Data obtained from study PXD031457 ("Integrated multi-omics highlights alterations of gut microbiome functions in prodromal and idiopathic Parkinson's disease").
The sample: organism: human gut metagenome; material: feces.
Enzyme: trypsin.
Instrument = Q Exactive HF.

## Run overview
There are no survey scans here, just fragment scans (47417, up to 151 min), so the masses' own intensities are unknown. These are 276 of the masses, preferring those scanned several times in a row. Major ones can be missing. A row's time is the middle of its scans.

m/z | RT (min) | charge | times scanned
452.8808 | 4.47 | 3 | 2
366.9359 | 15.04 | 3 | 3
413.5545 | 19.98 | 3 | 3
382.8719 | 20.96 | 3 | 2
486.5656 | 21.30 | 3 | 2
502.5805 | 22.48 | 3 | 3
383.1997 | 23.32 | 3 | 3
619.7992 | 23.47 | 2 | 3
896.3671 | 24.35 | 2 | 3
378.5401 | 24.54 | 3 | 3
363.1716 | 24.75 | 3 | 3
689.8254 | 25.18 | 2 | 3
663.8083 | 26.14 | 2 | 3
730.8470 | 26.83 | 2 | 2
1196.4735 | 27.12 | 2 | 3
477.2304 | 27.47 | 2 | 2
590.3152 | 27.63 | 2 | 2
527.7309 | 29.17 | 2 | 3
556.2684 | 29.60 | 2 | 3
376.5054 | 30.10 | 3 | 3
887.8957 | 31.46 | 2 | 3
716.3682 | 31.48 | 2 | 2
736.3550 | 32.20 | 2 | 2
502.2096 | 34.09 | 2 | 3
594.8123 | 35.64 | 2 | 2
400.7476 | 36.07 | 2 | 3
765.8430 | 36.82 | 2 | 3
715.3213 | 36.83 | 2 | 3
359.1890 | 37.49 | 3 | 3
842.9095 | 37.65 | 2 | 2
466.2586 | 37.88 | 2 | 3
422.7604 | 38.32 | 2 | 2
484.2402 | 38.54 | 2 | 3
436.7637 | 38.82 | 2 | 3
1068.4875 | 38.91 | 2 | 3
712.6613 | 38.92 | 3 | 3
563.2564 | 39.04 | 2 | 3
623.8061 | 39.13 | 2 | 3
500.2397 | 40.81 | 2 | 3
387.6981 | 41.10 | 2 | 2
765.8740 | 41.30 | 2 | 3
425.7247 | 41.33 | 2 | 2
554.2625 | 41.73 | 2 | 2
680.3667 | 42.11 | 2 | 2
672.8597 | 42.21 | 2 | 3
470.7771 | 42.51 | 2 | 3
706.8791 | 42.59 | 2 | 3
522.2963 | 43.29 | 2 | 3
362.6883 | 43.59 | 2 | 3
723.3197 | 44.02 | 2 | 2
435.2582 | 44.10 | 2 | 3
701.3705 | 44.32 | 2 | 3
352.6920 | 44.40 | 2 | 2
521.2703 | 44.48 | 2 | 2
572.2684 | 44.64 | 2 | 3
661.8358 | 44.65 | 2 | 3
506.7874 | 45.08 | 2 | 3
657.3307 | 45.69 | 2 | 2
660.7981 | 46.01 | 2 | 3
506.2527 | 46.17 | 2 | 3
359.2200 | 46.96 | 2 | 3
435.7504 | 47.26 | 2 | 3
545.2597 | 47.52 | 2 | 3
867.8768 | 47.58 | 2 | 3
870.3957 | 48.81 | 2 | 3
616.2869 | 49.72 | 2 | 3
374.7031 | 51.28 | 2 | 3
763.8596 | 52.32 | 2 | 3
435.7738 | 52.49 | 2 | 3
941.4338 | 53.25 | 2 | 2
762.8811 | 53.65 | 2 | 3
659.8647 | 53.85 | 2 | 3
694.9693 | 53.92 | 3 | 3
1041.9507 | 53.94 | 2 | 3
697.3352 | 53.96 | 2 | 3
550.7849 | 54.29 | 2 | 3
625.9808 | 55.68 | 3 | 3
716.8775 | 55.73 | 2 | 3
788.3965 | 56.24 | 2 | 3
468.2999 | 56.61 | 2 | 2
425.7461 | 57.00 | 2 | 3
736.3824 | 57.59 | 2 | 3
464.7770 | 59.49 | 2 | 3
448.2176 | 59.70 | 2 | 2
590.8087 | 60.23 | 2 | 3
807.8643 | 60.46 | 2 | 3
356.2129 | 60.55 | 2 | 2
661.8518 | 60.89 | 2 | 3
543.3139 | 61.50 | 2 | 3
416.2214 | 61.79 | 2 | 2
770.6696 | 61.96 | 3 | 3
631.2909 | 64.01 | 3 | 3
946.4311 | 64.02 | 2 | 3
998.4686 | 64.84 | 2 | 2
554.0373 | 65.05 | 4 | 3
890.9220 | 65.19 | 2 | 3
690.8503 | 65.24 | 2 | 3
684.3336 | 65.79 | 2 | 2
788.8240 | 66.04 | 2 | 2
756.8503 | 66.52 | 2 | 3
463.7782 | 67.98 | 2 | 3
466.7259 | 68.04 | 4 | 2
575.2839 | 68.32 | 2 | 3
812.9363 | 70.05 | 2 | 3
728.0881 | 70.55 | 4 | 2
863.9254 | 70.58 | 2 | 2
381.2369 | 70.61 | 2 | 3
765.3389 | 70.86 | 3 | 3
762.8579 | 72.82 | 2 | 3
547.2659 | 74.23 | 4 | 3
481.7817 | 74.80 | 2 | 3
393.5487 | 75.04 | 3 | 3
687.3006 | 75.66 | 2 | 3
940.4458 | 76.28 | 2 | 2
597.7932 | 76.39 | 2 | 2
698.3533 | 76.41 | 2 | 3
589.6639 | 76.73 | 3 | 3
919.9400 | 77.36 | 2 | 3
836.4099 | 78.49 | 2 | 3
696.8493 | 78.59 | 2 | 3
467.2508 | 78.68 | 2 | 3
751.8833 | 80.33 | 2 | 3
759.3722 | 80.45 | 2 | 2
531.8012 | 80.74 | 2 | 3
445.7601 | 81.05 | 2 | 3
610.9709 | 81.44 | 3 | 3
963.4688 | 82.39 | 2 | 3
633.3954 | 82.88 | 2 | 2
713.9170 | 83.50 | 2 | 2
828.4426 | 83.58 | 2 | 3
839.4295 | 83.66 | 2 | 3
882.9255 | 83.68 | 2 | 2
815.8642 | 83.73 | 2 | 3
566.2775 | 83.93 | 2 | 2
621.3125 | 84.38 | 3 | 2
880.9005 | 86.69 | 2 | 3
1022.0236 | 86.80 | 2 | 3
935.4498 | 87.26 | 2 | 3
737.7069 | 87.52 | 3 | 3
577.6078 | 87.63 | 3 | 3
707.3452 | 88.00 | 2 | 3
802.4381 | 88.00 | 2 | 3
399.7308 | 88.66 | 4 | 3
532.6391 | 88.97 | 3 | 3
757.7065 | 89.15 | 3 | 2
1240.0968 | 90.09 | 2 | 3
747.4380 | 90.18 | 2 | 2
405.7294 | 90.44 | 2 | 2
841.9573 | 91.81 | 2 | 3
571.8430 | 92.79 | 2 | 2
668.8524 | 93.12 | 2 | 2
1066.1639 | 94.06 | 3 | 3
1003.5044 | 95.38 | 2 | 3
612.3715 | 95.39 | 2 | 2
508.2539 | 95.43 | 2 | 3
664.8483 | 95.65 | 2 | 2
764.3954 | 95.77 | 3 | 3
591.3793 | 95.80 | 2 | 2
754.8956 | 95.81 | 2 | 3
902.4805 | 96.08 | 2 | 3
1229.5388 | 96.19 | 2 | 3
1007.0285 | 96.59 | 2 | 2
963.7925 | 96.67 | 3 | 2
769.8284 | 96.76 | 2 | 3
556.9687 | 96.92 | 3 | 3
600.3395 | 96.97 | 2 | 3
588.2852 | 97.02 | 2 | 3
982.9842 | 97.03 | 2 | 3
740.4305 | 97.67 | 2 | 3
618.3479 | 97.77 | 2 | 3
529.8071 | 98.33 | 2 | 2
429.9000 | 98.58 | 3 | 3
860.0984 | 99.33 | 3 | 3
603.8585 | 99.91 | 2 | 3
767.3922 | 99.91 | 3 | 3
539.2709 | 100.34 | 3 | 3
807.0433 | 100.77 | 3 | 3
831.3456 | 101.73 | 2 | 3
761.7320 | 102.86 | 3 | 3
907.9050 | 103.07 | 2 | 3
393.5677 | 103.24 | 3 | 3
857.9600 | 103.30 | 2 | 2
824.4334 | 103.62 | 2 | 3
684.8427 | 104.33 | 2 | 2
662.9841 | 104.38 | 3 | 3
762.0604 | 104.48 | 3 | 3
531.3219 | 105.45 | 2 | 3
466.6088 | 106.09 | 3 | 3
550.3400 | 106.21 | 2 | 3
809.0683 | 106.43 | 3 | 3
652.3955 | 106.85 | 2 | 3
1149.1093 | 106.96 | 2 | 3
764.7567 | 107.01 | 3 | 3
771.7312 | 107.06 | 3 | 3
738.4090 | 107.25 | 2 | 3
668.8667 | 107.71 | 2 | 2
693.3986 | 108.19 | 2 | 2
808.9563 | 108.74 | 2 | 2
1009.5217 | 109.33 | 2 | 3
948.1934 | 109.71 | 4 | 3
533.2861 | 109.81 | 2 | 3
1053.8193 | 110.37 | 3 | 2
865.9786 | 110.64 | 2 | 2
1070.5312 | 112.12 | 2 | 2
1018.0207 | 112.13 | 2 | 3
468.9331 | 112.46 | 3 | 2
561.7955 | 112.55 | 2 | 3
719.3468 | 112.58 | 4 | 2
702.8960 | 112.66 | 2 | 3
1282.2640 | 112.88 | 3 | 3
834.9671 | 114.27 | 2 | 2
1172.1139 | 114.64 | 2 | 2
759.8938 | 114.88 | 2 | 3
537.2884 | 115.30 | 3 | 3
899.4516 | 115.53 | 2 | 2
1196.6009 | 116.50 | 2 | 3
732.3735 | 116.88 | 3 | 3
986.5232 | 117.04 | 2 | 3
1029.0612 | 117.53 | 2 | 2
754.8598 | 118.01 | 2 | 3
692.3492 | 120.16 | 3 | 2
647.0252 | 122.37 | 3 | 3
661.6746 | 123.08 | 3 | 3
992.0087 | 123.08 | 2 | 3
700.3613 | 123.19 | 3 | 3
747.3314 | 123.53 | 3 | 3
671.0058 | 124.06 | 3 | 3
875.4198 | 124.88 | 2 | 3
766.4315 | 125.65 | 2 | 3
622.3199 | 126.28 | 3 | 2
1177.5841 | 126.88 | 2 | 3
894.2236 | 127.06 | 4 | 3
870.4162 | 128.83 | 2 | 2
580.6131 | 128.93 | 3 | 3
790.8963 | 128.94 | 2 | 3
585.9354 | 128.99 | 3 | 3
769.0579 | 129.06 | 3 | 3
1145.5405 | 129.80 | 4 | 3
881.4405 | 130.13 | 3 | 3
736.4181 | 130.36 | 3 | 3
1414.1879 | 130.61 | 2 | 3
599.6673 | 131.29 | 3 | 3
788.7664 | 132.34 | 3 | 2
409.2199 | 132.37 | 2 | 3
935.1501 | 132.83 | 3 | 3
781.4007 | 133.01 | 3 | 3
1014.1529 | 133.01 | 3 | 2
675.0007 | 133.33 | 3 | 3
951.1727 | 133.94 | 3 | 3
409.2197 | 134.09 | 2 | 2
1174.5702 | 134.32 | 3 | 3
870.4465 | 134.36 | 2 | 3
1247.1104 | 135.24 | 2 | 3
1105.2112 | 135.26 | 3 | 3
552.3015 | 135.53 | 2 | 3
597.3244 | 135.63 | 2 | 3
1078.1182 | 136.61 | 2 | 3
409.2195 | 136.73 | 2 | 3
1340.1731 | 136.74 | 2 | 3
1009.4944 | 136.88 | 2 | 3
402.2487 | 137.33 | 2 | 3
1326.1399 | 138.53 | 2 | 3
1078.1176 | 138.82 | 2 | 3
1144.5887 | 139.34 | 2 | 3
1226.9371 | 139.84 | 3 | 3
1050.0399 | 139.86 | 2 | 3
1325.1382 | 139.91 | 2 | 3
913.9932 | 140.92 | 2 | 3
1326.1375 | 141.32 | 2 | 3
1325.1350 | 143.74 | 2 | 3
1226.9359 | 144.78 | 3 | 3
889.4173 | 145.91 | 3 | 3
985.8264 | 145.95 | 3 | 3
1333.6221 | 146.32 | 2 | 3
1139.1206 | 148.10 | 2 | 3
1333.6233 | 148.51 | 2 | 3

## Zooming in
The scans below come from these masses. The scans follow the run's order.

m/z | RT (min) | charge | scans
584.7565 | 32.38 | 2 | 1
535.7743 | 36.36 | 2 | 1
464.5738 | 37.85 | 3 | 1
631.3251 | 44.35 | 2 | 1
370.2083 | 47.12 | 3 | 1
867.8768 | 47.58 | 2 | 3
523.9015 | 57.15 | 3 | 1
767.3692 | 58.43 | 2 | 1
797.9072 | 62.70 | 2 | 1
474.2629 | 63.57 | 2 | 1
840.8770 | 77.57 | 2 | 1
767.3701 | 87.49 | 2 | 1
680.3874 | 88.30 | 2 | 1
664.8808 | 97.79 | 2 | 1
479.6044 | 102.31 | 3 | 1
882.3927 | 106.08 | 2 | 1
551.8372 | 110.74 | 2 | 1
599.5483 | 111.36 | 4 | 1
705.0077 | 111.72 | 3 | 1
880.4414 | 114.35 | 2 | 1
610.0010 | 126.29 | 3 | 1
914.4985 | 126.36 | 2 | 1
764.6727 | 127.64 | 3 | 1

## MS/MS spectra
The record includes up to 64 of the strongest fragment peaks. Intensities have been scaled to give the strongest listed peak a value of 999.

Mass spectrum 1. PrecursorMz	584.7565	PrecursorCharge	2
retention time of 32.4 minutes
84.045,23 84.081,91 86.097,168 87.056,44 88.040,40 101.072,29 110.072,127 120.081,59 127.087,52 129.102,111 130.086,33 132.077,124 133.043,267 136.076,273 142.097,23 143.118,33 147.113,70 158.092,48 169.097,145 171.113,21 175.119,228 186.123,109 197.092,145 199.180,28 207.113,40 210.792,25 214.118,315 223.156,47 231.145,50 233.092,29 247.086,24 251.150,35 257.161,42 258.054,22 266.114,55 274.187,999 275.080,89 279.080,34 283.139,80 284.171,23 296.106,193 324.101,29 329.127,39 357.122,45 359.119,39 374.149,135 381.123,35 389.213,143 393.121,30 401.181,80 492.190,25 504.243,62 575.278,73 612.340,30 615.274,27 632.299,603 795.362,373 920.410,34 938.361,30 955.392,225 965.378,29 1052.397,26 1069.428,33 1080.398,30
Top hit: VNC[Carbamidomethyl]YGADDVR (99%)
Peak labels: {"immonium N": 87.06, "immonium D": 88.04, "immonium C(cam)": 133.04, "immonium Y": 136.08, "y1-NH3": 158.09, "y1": 175.12, "a2": 186.12, "b2-NH3": 197.09, "b2": 214.12, "internal-NC[Carbamidomethyl]-CO": 247.09, "y2-NH3": 257.16, "y2": 274.19, "internal-NC[Carbamidomethyl]": 275.08, "internal-C[Carbamidomethyl]Y-CO": 296.11, "internal-C[Carbamidomethyl]Y": 324.10, "b3-NH3": 357.12, "internal-GADD": 359.12, "b3": 374.15, "internal-C[Carbamidomethyl]YG": 381.12, "y3": 389.21, "y4": 504.24, "y5": 575.28, "y6-NH3": 615.27, "y6": 632.30, "y7": 795.36, "y8-NH3": 938.36, "y8": 955.39, "y9": 1069.43}

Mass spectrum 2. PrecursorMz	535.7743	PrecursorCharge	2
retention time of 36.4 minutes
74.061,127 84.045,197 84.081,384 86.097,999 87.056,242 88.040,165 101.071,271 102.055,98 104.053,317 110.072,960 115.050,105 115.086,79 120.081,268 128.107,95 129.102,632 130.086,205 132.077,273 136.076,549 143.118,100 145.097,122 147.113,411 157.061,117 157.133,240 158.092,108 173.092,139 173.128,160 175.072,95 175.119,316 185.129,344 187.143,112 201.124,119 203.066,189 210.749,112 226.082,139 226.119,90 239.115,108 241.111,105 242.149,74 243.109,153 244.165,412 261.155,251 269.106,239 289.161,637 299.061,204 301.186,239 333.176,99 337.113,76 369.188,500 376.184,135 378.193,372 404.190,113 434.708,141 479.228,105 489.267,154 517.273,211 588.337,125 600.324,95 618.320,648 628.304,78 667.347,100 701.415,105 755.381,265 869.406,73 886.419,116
Top hit: IAMHTLDGGR (99%)
Peak labels: {"immonium T": 74.06, "immonium L/I": 86.10, "internal-GG-CO": 87.06, "immonium D": 88.04, "immonium M": 104.05, "immonium H": 110.07, "internal-GG": 115.05, "a2": 157.13, "y1-NH3": 158.09, "y1": 175.12, "b2": 185.13, "internal-HT": 239.12, "internal-MH-CO": 241.11, "internal-MH": 269.11, "y3": 289.16, "y7-H2O(2+)": 369.19, "y7(2+)": 378.19, "y4": 404.19, "y8-H2O(2+)": 434.71, "y9(2+)": 479.23, "y5": 517.27, "y6": 618.32, "y7": 755.38, "y8": 886.42}

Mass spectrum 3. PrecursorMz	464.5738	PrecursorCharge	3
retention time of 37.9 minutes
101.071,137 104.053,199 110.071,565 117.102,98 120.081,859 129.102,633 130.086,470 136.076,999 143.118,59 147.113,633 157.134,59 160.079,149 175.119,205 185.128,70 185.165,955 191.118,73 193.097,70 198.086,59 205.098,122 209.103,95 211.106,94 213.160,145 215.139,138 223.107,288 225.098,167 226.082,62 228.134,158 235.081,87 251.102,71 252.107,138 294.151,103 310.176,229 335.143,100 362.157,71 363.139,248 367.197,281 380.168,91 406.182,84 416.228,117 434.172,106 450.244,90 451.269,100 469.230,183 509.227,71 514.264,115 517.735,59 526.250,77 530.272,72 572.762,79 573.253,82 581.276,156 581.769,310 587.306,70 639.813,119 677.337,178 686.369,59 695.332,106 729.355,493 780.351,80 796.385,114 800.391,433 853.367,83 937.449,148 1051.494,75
Top hit: IVQNHAGGTFGYK (99%)
Peak labels: {"immonium Q": 101.07, "immonium H": 110.07, "immonium F": 120.08, "y1-H2O": 129.10, "y1-NH3": 130.09, "immonium Y": 136.08, "y1": 147.11, "a2": 185.17, "internal-FG": 205.10, "internal-HA": 209.10, "b2": 213.16, "internal-VQ": 228.13, "internal-NH": 252.11, "y2": 310.18, "y3": 367.20, "internal-QNH": 380.17, "y9(2+)": 469.23, "y4": 514.26, "y10-NH3(2+)": 517.74, "y10(2+)": 526.25, "y11-H2O(2+)": 581.28, "y11-NH3(2+)": 581.77, "y12(2+)": 639.81, "y7": 729.36, "y8": 800.39, "y9": 937.45, "y10": 1051.49}

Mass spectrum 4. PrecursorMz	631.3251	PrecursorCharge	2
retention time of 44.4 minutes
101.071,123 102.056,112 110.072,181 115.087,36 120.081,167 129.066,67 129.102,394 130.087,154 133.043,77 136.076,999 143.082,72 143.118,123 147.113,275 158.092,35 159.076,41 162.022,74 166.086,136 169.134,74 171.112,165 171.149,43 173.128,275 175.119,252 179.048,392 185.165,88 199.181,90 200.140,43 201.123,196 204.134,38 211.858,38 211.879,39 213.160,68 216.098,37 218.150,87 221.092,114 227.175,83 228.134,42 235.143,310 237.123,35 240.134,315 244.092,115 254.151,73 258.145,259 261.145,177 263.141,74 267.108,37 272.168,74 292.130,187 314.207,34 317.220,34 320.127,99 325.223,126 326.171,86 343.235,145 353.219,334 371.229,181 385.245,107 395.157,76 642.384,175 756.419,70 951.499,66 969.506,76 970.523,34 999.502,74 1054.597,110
Top hit: VYNENPVEVAK (85%)
Peak labels: {"immonium E": 102.06, "y1-H2O": 129.10, "y1-NH3": 130.09, "immonium Y": 136.08, "y1": 147.11, "y2-H2O": 200.14, "y2-NH3": 201.12, "y2": 218.15, "a2": 235.14, "b2": 263.14, "y3": 317.22, "internal-PVE": 326.17, "y6": 642.38, "y7": 756.42, "y9": 999.50}

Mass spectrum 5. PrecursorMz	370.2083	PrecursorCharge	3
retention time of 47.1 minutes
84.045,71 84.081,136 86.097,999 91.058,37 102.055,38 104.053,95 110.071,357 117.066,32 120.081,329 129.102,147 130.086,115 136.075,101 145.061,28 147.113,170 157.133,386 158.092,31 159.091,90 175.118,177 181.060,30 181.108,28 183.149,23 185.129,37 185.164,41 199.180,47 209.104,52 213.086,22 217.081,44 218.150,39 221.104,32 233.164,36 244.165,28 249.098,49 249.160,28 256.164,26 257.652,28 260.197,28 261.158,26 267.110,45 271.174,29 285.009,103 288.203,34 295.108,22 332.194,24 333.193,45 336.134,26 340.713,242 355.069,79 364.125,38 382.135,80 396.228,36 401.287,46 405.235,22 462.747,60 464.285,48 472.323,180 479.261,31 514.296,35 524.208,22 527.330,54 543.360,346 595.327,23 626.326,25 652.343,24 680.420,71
Top hit: AIDEHAALLR (99%)
Peak labels: {"immonium E-H2O": 84.05, "immonium L/I": 86.10, "immonium E": 102.06, "immonium H": 110.07, "a2": 157.13, "y1-NH3": 158.09, "y1": 175.12, "internal-HA-CO": 181.11, "b2": 185.13, "internal-HA": 209.10, "internal-EH-H2O": 249.10, "internal-AAL": 256.16, "internal-EH": 267.11, "y2-NH3": 271.17, "y2": 288.20, "y6(2+)": 340.71, "internal-DEH-H2O": 364.13, "internal-DEH": 382.14, "y7-H2O(2+)": 396.23, "y3": 401.29, "y7(2+)": 405.24, "y8(2+)": 462.75, "y4": 472.32, "y5": 543.36, "y6": 680.42}

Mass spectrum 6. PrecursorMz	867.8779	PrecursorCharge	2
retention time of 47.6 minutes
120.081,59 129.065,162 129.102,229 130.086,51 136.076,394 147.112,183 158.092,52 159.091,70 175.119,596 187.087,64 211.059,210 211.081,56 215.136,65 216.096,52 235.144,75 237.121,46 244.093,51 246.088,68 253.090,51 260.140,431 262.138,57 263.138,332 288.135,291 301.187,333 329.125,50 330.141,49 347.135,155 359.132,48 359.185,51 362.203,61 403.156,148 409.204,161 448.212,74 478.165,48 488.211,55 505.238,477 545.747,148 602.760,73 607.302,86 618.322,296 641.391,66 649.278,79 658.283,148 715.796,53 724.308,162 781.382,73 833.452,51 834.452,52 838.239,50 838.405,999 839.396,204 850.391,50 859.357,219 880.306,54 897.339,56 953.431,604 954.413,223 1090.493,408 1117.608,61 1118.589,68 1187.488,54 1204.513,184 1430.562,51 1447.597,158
Top hit: unidentified

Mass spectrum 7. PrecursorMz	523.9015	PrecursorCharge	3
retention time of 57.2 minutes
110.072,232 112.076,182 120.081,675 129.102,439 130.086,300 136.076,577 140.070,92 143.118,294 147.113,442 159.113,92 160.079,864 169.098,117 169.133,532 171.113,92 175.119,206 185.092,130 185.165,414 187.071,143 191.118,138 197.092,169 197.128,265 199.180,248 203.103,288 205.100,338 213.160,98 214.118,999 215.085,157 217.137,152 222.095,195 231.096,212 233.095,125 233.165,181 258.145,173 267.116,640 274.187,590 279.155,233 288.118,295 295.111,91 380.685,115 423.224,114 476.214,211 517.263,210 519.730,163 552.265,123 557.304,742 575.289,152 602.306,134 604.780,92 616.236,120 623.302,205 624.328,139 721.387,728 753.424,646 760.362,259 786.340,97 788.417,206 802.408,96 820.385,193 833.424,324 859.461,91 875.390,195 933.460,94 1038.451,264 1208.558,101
Top hit: MTEGIYDHAEFEK (99%)
Peak labels: {"immonium H": 110.07, "immonium F": 120.08, "y1-H2O": 129.10, "y1-NH3": 130.09, "immonium Y": 136.08, "y1": 147.11, "a2": 205.10, "b2-H2O": 215.09, "b2": 233.10, "y2-H2O": 258.15, "internal-TEG": 288.12, "y6(2+)": 380.69, "y3": 423.22, "y8(2+)": 519.73, "y4": 552.27, "y10(2+)": 604.78, "y5": 623.30, "y6": 760.36, "y7": 875.39, "y8": 1038.45, "y10": 1208.56}

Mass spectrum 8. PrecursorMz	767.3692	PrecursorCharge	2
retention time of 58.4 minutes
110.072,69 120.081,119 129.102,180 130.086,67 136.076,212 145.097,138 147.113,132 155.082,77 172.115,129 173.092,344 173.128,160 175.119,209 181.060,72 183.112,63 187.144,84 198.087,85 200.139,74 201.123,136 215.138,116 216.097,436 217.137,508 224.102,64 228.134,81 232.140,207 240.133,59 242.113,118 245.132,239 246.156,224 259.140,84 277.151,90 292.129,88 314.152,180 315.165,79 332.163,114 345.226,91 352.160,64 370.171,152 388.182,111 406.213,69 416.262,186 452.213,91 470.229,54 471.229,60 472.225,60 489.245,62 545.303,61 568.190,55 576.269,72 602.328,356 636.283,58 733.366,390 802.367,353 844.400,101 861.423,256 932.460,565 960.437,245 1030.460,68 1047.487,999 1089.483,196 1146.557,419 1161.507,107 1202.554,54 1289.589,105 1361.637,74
Top hit: ATSQVDAQMGEALGR (99%)
Peak labels: {"a2": 145.10, "b2-H2O": 155.08, "b2": 173.09, "y1": 175.12, "internal-SQ-H2O": 198.09, "internal-QV-CO": 200.14, "internal-SQ": 216.10, "internal-QV": 228.13, "y2": 232.14, "b3-H2O": 242.11, "internal-SQV": 315.17, "y3": 345.23, "b4-H2O": 370.17, "b4": 388.18, "y4": 416.26, "y5": 545.30, "y6": 602.33, "y7": 733.37, "y8-NH3": 844.40, "y8": 861.42, "y9": 932.46, "y10-NH3": 1030.46, "y10": 1047.49, "y11": 1146.56, "y13": 1361.64}

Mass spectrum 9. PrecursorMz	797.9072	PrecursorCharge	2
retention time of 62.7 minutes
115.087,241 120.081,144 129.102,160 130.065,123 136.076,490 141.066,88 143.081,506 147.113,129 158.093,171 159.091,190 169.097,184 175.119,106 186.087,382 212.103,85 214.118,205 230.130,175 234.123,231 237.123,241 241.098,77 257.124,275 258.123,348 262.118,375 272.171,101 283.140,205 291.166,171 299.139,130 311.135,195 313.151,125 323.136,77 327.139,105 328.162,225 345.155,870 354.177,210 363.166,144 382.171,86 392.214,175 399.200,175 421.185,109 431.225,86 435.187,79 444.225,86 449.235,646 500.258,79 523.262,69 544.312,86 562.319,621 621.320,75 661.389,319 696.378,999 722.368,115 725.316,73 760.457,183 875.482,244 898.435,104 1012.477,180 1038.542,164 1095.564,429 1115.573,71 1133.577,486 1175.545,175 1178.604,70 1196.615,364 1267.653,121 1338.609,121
Top hit: AAANATGYDVVLGTGSK (99%)
Peak labels: {"a2": 115.09, "y1-H2O": 129.10, "immonium Y": 136.08, "b2": 143.08, "y1": 147.11, "internal-AN-CO": 158.09, "internal-AN": 186.09, "b3": 214.12, "internal-AAN": 257.12, "y3": 291.17, "b4-NH3": 311.14, "b4": 328.16, "b5-NH3": 382.17, "y4": 392.21, "b5": 399.20, "y5-H2O": 431.23, "internal-GYDV": 435.19, "y5": 449.24, "y6-H2O": 544.31, "y6": 562.32, "y7": 661.39, "y8": 760.46, "y9": 875.48, "y10": 1038.54, "y11": 1095.56, "y12-H2O": 1178.60, "y12": 1196.62, "y13": 1267.65}
Another precursor seems to contribute: WAYYNSDPVNNPR, charge 2, m/z 798.36; its peaks: y1 175.12, b2 258.12, y2 272.17, b3 421.19, y4 500.26, y6 696.38, y8 898.44, y9 1012.48, y10 1175.55, y11 1338.61

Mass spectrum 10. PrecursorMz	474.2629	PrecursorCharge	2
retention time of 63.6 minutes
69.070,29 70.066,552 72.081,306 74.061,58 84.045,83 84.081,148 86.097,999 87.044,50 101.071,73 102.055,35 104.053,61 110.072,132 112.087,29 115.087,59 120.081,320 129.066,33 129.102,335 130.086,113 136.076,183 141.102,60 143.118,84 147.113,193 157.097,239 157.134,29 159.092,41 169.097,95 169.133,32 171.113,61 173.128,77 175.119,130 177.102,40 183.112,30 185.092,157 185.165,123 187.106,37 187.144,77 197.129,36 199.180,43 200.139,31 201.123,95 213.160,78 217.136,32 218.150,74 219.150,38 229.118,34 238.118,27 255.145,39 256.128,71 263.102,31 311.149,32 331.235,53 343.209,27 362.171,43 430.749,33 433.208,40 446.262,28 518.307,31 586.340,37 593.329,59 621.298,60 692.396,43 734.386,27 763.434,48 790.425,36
Top hit: SPAVFDIAK (99%)
Peak labels: {"immonium P": 70.07, "immonium V": 72.08, "immonium K-NH3": 84.08, "immonium L/I": 86.10, "immonium F": 120.08, "y1-H2O": 129.10, "y1-NH3": 130.09, "internal-PA-CO": 141.10, "internal-AV-CO": 143.12, "y1": 147.11, "a2": 157.10, "internal-PA": 169.10, "internal-AV": 171.11, "b2": 185.09, "y2-H2O": 200.14, "y2-NH3": 201.12, "y2": 218.15, "internal-DI": 229.12, "b3-H2O": 238.12, "b3": 256.13, "internal-FD": 263.10, "y3": 331.24, "internal-VFD": 362.17, "y8(2+)": 430.75, "internal-AVFD": 433.21, "y4": 446.26, "y5": 593.33, "y6": 692.40, "y7": 763.43}

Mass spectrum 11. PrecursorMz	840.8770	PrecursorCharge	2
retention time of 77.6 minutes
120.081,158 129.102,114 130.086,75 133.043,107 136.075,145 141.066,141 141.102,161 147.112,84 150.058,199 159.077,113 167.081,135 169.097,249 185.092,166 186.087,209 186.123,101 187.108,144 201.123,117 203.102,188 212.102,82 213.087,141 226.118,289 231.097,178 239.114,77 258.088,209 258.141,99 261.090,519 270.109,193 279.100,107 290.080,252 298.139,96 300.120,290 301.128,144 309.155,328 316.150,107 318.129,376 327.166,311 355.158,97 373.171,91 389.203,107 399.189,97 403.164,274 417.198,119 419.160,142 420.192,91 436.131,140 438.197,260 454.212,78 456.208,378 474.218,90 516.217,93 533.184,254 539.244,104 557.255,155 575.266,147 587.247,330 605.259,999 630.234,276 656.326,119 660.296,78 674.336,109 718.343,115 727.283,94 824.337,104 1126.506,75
Top hit: TTDVTGVC[Carbamidomethyl]ELPAGTEM (98%)
Peak labels: {"immonium C(cam)": 133.04, "y1": 150.06, "b2-H2O": 185.09, "b2": 203.10, "internal-PAG": 226.12, "y2-H2O": 261.09, "y2": 279.10, "internal-TDV-H2O": 298.14, "b3-H2O": 300.12, "internal-TDV": 316.15, "b3": 318.13, "internal-PAGT": 327.17, "internal-DVTG": 373.17, "a4": 389.20, "b4-H2O": 399.19, "internal-C[Carbamidomethyl]EL": 403.16, "b4": 417.20, "y4-H2O": 419.16, "internal-PAGTE": 456.21, "b6-H2O": 557.26, "b6": 575.27, "y6-H2O": 587.25, "y6": 605.26, "b7-H2O": 656.33, "b7": 674.34, "y7": 718.34}

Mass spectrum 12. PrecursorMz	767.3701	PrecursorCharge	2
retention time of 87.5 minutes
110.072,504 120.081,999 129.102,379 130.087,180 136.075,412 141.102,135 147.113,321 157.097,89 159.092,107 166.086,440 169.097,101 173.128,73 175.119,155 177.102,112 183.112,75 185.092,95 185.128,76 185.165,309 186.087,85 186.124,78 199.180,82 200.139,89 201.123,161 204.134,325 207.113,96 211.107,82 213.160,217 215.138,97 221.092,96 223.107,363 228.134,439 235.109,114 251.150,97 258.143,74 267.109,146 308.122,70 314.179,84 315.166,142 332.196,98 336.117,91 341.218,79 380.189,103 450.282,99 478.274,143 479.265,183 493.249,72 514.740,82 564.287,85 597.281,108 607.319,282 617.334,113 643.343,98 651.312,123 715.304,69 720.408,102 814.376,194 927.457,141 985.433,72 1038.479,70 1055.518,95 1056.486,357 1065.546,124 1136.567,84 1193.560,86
Top hit: FSEEAIGHNALAAGF (25%)
Peak labels: {"immonium H": 110.07, "immonium F": 120.08, "y1": 166.09, "a2": 207.11, "y2": 223.11, "b2": 235.11, "y5": 478.27, "b9": 985.43, "b10-H2O": 1038.48, "b10": 1056.49}

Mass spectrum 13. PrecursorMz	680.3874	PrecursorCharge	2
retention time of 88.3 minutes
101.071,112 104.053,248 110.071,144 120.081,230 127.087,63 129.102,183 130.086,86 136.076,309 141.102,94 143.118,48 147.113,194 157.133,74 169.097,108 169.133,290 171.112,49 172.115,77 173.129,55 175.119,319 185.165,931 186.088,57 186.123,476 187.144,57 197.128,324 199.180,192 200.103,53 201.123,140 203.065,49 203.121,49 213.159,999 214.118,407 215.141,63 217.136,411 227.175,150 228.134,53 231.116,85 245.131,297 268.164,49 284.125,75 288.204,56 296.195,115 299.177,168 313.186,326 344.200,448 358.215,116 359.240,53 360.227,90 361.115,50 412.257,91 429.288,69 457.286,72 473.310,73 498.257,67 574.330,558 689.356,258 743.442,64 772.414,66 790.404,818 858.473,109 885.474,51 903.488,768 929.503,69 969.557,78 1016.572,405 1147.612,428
Top hit: LVMLLTDSQAIR (99%)
Peak labels: {"immonium Q": 101.07, "immonium M": 104.05, "y1": 175.12, "a2": 185.17, "internal-LL-CO": 199.18, "internal-QA": 200.10, "internal-DS": 203.07, "internal-VM-CO": 203.12, "b2": 213.16, "internal-ML-CO": 217.14, "internal-LL": 227.18, "internal-VM": 231.12, "internal-ML": 245.13, "y2": 288.20, "internal-QAI": 313.19, "b3": 344.20, "internal-MLL": 358.22, "y3": 359.24, "a4": 429.29, "b4": 457.29, "y5": 574.33, "y6": 689.36, "y7": 790.40, "y8-H2O": 885.47, "y8": 903.49, "y9": 1016.57, "y10": 1147.61}

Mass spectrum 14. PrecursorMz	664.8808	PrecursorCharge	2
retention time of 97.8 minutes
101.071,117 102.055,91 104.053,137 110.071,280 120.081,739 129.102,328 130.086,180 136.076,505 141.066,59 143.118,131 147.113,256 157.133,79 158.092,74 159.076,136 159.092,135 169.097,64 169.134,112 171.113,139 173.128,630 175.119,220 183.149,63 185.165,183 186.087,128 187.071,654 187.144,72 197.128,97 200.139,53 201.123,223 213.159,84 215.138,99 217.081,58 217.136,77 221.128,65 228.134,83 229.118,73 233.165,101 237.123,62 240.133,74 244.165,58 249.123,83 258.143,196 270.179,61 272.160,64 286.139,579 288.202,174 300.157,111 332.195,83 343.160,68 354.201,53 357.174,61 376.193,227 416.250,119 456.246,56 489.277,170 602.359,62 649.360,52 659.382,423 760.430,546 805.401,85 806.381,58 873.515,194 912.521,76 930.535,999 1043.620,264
Top hit: GEVIGLTGLLGSGR (99%)
Peak labels: {"immonium E": 102.06, "internal-IG-CO": 143.12, "y1-NH3": 158.09, "a2": 159.08, "internal-IG": 171.11, "y1": 175.12, "internal-VI-CO": 185.17, "b2": 187.07, "internal-LT-CO": 187.14, "internal-LT-H2O": 197.13, "internal-EV-CO": 201.12, "internal-VI": 213.16, "internal-LT": 215.14, "internal-EV": 229.12, "a3": 258.14, "internal-VIG": 270.18, "internal-GLT": 272.16, "b3": 286.14, "y4": 376.19, "b5": 456.25, "y5": 489.28, "y6": 602.36, "y7": 659.38, "y8": 760.43, "y9": 873.52, "y10-H2O": 912.52, "y10": 930.54, "y11": 1043.62}

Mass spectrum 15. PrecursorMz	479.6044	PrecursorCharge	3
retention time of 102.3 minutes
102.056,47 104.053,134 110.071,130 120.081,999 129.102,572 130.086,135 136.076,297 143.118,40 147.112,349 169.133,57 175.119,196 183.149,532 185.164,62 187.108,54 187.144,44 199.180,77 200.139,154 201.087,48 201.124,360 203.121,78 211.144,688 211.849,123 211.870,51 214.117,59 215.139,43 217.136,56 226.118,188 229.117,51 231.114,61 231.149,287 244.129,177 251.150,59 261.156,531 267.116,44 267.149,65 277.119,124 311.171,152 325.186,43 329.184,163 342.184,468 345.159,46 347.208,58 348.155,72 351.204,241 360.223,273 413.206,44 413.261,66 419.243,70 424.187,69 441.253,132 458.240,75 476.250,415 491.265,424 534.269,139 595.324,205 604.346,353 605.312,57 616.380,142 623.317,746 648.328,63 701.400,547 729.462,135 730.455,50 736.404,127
Top hit: KAEFFIPLMVNK (99%)
Peak labels: {"immonium E": 102.06, "immonium M": 104.05, "immonium F": 120.08, "y1-H2O": 129.10, "y1-NH3": 130.09, "y1": 147.11, "internal-IP-CO": 183.15, "b2": 200.14, "internal-AE": 201.09, "internal-MV-CO": 203.12, "internal-IP": 211.14, "internal-VN": 214.12, "internal-MV": 231.11, "y2-NH3": 244.13, "y2": 261.16, "internal-EF": 277.12, "b3-H2O": 311.17, "b3": 329.18, "internal-PLM": 342.18, "internal-MVN": 345.16, "internal-AEF": 348.16, "y6(2+)": 351.20, "y3": 360.22, "internal-EFF": 424.19, "internal-PLMV": 441.25, "b4-H2O": 458.24, "b4": 476.25, "y4": 491.27, "a5": 595.32, "y5": 604.35, "b5-H2O": 605.31, "b5": 623.32, "y6": 701.40, "b6": 736.40}

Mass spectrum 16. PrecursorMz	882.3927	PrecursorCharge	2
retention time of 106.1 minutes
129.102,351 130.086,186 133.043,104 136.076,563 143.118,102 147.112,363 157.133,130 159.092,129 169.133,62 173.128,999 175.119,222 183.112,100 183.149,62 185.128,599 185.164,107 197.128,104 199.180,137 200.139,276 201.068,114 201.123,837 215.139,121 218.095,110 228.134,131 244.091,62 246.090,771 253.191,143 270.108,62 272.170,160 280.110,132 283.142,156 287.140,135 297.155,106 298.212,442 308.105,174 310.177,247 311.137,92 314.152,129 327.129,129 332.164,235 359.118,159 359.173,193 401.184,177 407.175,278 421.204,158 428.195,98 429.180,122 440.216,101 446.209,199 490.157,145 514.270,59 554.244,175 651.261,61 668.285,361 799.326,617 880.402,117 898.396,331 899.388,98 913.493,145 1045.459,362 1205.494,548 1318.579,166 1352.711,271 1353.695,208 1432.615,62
Top hit: SLMNIC[Carbamidomethyl]FVMNDEYK (99%)
Peak labels: {"y1-H2O": 129.10, "y1-NH3": 130.09, "immonium C(cam)": 133.04, "immonium Y": 136.08, "y1": 147.11, "a2": 173.13, "b2-H2O": 183.11, "internal-NI-CO": 200.14, "b2": 201.12, "internal-MN-CO": 218.10, "internal-NI": 228.13, "internal-MN": 246.09, "internal-C[Carbamidomethyl]F-CO": 280.11, "internal-C[Carbamidomethyl]F": 308.11, "y2": 310.18, "b3-H2O": 314.15, "b3": 332.16, "internal-NDE": 359.12, "internal-LMN": 359.17, "internal-C[Carbamidomethyl]FV": 407.18, "y3-H2O": 421.20, "b4-H2O": 428.20, "b4-NH3": 429.18, "b4": 446.21, "internal-MNDE": 490.16, "y4": 554.24, "y5-NH3": 651.26, "y5": 668.29, "y6": 799.33, "y7": 898.40, "y8": 1045.46, "y9": 1205.49, "y10": 1318.58, "y11": 1432.62}

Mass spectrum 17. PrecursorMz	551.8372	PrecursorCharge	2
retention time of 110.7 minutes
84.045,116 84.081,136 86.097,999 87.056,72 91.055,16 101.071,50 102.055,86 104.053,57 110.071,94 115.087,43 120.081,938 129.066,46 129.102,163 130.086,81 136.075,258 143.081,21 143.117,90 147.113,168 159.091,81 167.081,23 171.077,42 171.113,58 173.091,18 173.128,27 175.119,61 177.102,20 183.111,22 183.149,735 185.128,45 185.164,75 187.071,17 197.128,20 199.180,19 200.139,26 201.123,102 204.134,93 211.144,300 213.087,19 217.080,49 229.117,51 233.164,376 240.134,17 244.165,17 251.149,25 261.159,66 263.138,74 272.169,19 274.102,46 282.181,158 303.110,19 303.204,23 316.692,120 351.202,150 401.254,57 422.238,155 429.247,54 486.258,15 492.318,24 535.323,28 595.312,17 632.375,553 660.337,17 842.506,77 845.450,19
Top hit: FLPIPIAFGK (99%)
Peak labels: {"immonium K-NH3": 84.08, "immonium L/I": 86.10, "immonium F": 120.08, "y1-H2O": 129.10, "y1-NH3": 130.09, "y1": 147.11, "internal-LP-CO": 183.15, "internal-IA": 185.13, "y2": 204.13, "internal-LP": 211.14, "a2": 233.16, "b2": 261.16, "internal-PIA": 282.18, "y6(2+)": 316.69, "y3": 351.20, "y4": 422.24, "internal-PIAF": 429.25, "internal-PIPIA": 492.32, "y5": 535.32, "y6": 632.38, "y8": 842.51}

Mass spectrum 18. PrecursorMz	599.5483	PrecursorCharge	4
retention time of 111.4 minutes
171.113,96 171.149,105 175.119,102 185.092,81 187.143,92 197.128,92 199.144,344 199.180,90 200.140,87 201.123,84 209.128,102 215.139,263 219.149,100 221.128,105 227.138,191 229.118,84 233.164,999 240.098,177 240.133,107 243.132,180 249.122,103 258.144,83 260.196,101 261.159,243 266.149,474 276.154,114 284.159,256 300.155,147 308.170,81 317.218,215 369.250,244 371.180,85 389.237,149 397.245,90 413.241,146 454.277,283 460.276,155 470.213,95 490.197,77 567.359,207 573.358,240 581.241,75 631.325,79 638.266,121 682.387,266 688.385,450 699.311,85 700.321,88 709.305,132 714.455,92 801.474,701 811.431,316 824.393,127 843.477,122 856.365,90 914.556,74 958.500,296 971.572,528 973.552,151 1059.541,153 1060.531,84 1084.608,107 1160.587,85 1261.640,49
Top hit: FLEQGGFHAFTTTFEDLHGLK (99%)
Peak labels: {"a2": 233.16, "y2": 260.20, "b2": 261.16, "internal-LHG": 308.17, "y3": 317.22, "y4": 454.28, "y5": 567.36, "y11(2+)": 631.33, "y6": 682.39, "y7": 811.43, "y8": 958.50, "y9": 1059.54, "y10": 1160.59, "y11": 1261.64}

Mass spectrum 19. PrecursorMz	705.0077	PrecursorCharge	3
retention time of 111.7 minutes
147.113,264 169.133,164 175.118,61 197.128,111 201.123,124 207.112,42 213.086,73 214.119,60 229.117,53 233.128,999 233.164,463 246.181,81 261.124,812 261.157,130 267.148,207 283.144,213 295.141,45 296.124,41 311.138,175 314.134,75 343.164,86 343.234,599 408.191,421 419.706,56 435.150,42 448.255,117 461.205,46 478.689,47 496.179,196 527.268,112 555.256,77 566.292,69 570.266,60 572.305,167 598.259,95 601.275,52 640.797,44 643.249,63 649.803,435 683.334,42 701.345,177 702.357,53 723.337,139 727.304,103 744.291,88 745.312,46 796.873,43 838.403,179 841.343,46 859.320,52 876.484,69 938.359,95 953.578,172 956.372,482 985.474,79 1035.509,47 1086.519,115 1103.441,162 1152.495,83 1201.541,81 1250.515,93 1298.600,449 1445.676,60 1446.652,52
Top hit: FLPYFFPDTFHEGGDPVK (99%)
Peak labels: {"y1": 147.11, "a2": 233.16, "y2": 246.18, "b2": 261.16, "internal-PDT-H2O": 296.12, "internal-PDT": 314.13, "y3": 343.23, "internal-PYF": 408.19, "y8(2+)": 419.71, "internal-FPDT": 461.21, "internal-PYFF": 555.26, "y6": 572.31, "internal-PDTFH": 598.26, "y11(2+)": 601.28, "y12-H2O(2+)": 640.80, "y12(2+)": 649.80, "y7-H2O": 683.33, "y7": 701.35, "y13(2+)": 723.34, "internal-PDTFHE": 727.30, "y14(2+)": 796.87, "y8": 838.40, "y9": 985.47, "y10": 1086.52, "y11": 1201.54, "y12": 1298.60, "y13": 1445.68}

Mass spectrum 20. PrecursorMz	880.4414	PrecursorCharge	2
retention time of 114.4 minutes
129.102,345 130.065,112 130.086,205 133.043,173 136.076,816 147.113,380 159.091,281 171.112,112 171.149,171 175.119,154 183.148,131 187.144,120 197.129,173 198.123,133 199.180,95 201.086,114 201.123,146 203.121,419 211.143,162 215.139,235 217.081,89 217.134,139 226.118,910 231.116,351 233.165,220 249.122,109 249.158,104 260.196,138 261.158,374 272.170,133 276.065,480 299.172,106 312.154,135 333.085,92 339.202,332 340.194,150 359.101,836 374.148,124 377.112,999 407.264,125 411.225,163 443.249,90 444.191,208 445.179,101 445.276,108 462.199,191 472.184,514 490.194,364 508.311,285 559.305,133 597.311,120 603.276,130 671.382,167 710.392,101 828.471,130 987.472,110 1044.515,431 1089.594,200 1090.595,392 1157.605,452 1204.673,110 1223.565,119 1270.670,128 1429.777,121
Top hit: C[Carbamidomethyl]DTLIIGGGM[Oxidation]AFTFLK (99%)
Peak labels: {"y1-H2O": 129.10, "y1-NH3": 130.09, "a1": 133.04, "y1": 147.11, "y2": 260.20, "b2": 276.07, "b3-H2O": 359.10, "b3": 377.11, "y3": 407.26, "internal-DTLI": 443.25, "a4": 462.20, "b4-H2O": 472.18, "b4": 490.19, "y4": 508.31, "b5": 603.28, "y10": 1044.52, "y11": 1157.61, "y12": 1270.67}

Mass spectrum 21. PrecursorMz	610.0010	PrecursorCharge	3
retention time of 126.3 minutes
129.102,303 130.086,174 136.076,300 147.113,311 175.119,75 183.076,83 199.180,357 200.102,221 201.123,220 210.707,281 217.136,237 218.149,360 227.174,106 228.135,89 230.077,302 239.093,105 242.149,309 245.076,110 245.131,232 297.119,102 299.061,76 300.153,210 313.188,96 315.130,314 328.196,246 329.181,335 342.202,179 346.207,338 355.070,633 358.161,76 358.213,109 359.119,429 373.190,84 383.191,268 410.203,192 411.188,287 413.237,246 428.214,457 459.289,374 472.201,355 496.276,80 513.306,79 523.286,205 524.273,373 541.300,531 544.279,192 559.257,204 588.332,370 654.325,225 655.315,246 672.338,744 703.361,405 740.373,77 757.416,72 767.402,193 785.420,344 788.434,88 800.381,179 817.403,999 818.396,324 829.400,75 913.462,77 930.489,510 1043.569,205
Top hit: QADIIMILINDELQAK (99%)
Peak labels: {"y1-H2O": 129.10, "y1-NH3": 130.09, "y1": 147.11, "b2-NH3": 183.08, "internal-II-CO": 199.18, "b2": 200.10, "y2-NH3": 201.12, "internal-IM-CO": 217.14, "y2": 218.15, "internal-II": 227.17, "internal-IN": 228.14, "internal-ND": 230.08, "internal-LQ": 242.15, "internal-DE": 245.08, "internal-IM": 245.13, "b3-H2O": 297.12, "internal-ADI": 300.15, "internal-LQA": 313.19, "b3": 315.13, "y3-H2O": 328.20, "y3-NH3": 329.18, "internal-DII": 342.20, "y3": 346.21, "internal-DEL": 358.16, "internal-IIM": 358.21, "internal-NDE": 359.12, "b4-H2O": 410.20, "b4-NH3": 411.19, "internal-ADII": 413.24, "b4": 428.21, "y4": 459.29, "internal-INDE": 472.20, "a5": 513.31, "b5-H2O": 523.29, "b5-NH3": 524.27, "b5": 541.30, "y5": 588.33, "b6-H2O": 654.33, "b6-NH3": 655.32, "b6": 672.34, "y6": 703.36, "b7": 785.42, "y7-NH3": 800.38, "y7": 817.40, "y8-NH3": 913.46, "y8": 930.49, "y9": 1043.57}

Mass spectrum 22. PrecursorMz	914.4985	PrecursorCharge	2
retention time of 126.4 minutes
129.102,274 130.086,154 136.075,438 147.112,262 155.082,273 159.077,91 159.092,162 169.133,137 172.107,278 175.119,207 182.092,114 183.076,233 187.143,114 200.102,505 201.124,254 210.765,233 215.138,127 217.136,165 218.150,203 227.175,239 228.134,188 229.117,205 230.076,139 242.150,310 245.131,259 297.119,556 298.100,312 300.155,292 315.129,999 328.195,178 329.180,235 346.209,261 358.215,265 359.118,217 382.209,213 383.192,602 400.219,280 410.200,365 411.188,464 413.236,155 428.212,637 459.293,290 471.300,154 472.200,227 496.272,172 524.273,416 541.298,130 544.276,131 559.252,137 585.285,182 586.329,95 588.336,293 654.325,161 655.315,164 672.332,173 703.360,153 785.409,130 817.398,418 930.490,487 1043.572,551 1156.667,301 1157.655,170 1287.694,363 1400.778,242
The same neutral mass as scan 21, at another charge and at about the same time. Shared peaks include that scan's y2, y3, y4, y5, y6, y7, y8 and y9.
Top hit: QADIIMILINDELQAK (99%)
Peak labels: {"y1-H2O": 129.10, "y1-NH3": 130.09, "y1": 147.11, "a2": 172.11, "b2-H2O": 182.09, "b2-NH3": 183.08, "b2": 200.10, "y2-NH3": 201.12, "internal-IM-CO": 217.14, "y2": 218.15, "internal-II": 227.18, "internal-IN": 228.13, "internal-DI": 229.12, "internal-ND": 230.08, "internal-LQ": 242.15, "internal-IM": 245.13, "b3-H2O": 297.12, "b3-NH3": 298.10, "internal-ADI": 300.16, "b3": 315.13, "y3-H2O": 328.20, "y3-NH3": 329.18, "y3": 346.21, "internal-IIM": 358.22, "internal-NDE": 359.12, "a4": 400.22, "b4-H2O": 410.20, "b4-NH3": 411.19, "internal-ADII": 413.24, "b4": 428.21, "y4": 459.29, "internal-IIMI": 471.30, "internal-INDE": 472.20, "b5-NH3": 524.27, "b5": 541.30, "y5": 588.34, "b6-H2O": 654.33, "b6-NH3": 655.32, "b6": 672.33, "y6": 703.36, "b7": 785.41, "y7": 817.40, "y8": 930.49, "y9": 1043.57, "y10": 1156.67, "y11": 1287.69, "y12": 1400.78}

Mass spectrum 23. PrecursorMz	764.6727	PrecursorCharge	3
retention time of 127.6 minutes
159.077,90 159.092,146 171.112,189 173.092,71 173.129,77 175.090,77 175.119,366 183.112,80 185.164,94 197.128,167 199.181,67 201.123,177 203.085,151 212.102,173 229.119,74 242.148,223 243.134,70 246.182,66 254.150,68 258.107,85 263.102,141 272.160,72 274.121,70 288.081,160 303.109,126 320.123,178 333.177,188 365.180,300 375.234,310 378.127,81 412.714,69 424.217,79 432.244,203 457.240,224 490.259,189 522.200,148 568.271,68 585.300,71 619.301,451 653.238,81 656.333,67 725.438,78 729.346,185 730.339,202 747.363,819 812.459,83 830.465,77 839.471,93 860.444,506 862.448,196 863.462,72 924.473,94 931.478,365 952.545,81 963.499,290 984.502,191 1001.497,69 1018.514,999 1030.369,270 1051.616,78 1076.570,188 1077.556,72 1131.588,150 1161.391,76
Top hit: MAGFDMFDDMISAIQEDTVR (99%)
Peak labels: {"internal-SA": 159.08, "internal-IS-CO": 173.13, "a2": 175.09, "y1": 175.12, "internal-IS-H2O": 183.11, "internal-IS": 201.12, "b2": 203.09, "internal-IQ": 242.15, "internal-ISA-H2O": 254.15, "internal-QE": 258.11, "internal-FD": 263.10, "internal-ISA": 272.16, "internal-GFD": 320.12, "y6-H2O(2+)": 365.18, "y3": 375.23, "internal-FDD": 378.13, "y8-H2O(2+)": 457.24, "y4": 490.26, "b5": 522.20, "y5": 619.30, "b6": 653.24, "y6-H2O": 729.35, "y6-NH3": 730.34, "y6": 747.36, "y7": 860.44, "y8": 931.48, "y9-NH3": 1001.50, "y9": 1018.51, "b9": 1030.37, "y10": 1131.59, "b10": 1161.39}

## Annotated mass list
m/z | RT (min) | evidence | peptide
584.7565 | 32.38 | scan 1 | VNC[Carbamidomethyl]YGADDVR
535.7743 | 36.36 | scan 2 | IAMHTLDGGR
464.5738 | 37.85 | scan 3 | IVQNHAGGTFGYK
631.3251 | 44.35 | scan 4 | VYNENPVEVAK
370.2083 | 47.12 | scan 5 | AIDEHAALLR
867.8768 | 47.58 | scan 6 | unassigned
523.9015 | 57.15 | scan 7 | MTEGIYDHAEFEK
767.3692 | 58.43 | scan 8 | ATSQVDAQMGEALGR
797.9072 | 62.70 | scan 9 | AAANATGYDVVLGTGSK
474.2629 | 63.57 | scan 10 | SPAVFDIAK
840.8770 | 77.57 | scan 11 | TTDVTGVC[Carbamidomethyl]ELPAGTEM
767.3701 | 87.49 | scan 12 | FSEEAIGHNALAAGF (only a guess)
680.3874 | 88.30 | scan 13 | LVMLLTDSQAIR
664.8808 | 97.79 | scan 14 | GEVIGLTGLLGSGR
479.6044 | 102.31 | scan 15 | KAEFFIPLMVNK
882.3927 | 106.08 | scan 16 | SLMNIC[Carbamidomethyl]FVMNDEYK
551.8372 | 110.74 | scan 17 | FLPIPIAFGK
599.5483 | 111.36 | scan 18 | FLEQGGFHAFTTTFEDLHGLK
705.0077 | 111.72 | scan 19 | FLPYFFPDTFHEGGDPVK
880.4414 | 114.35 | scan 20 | C[Carbamidomethyl]DTLIIGGGM[Oxidation]AFTFLK
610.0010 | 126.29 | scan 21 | QADIIMILINDELQAK
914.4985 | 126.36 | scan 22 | QADIIMILINDELQAK
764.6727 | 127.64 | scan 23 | MAGFDMFDDMISAIQEDTVR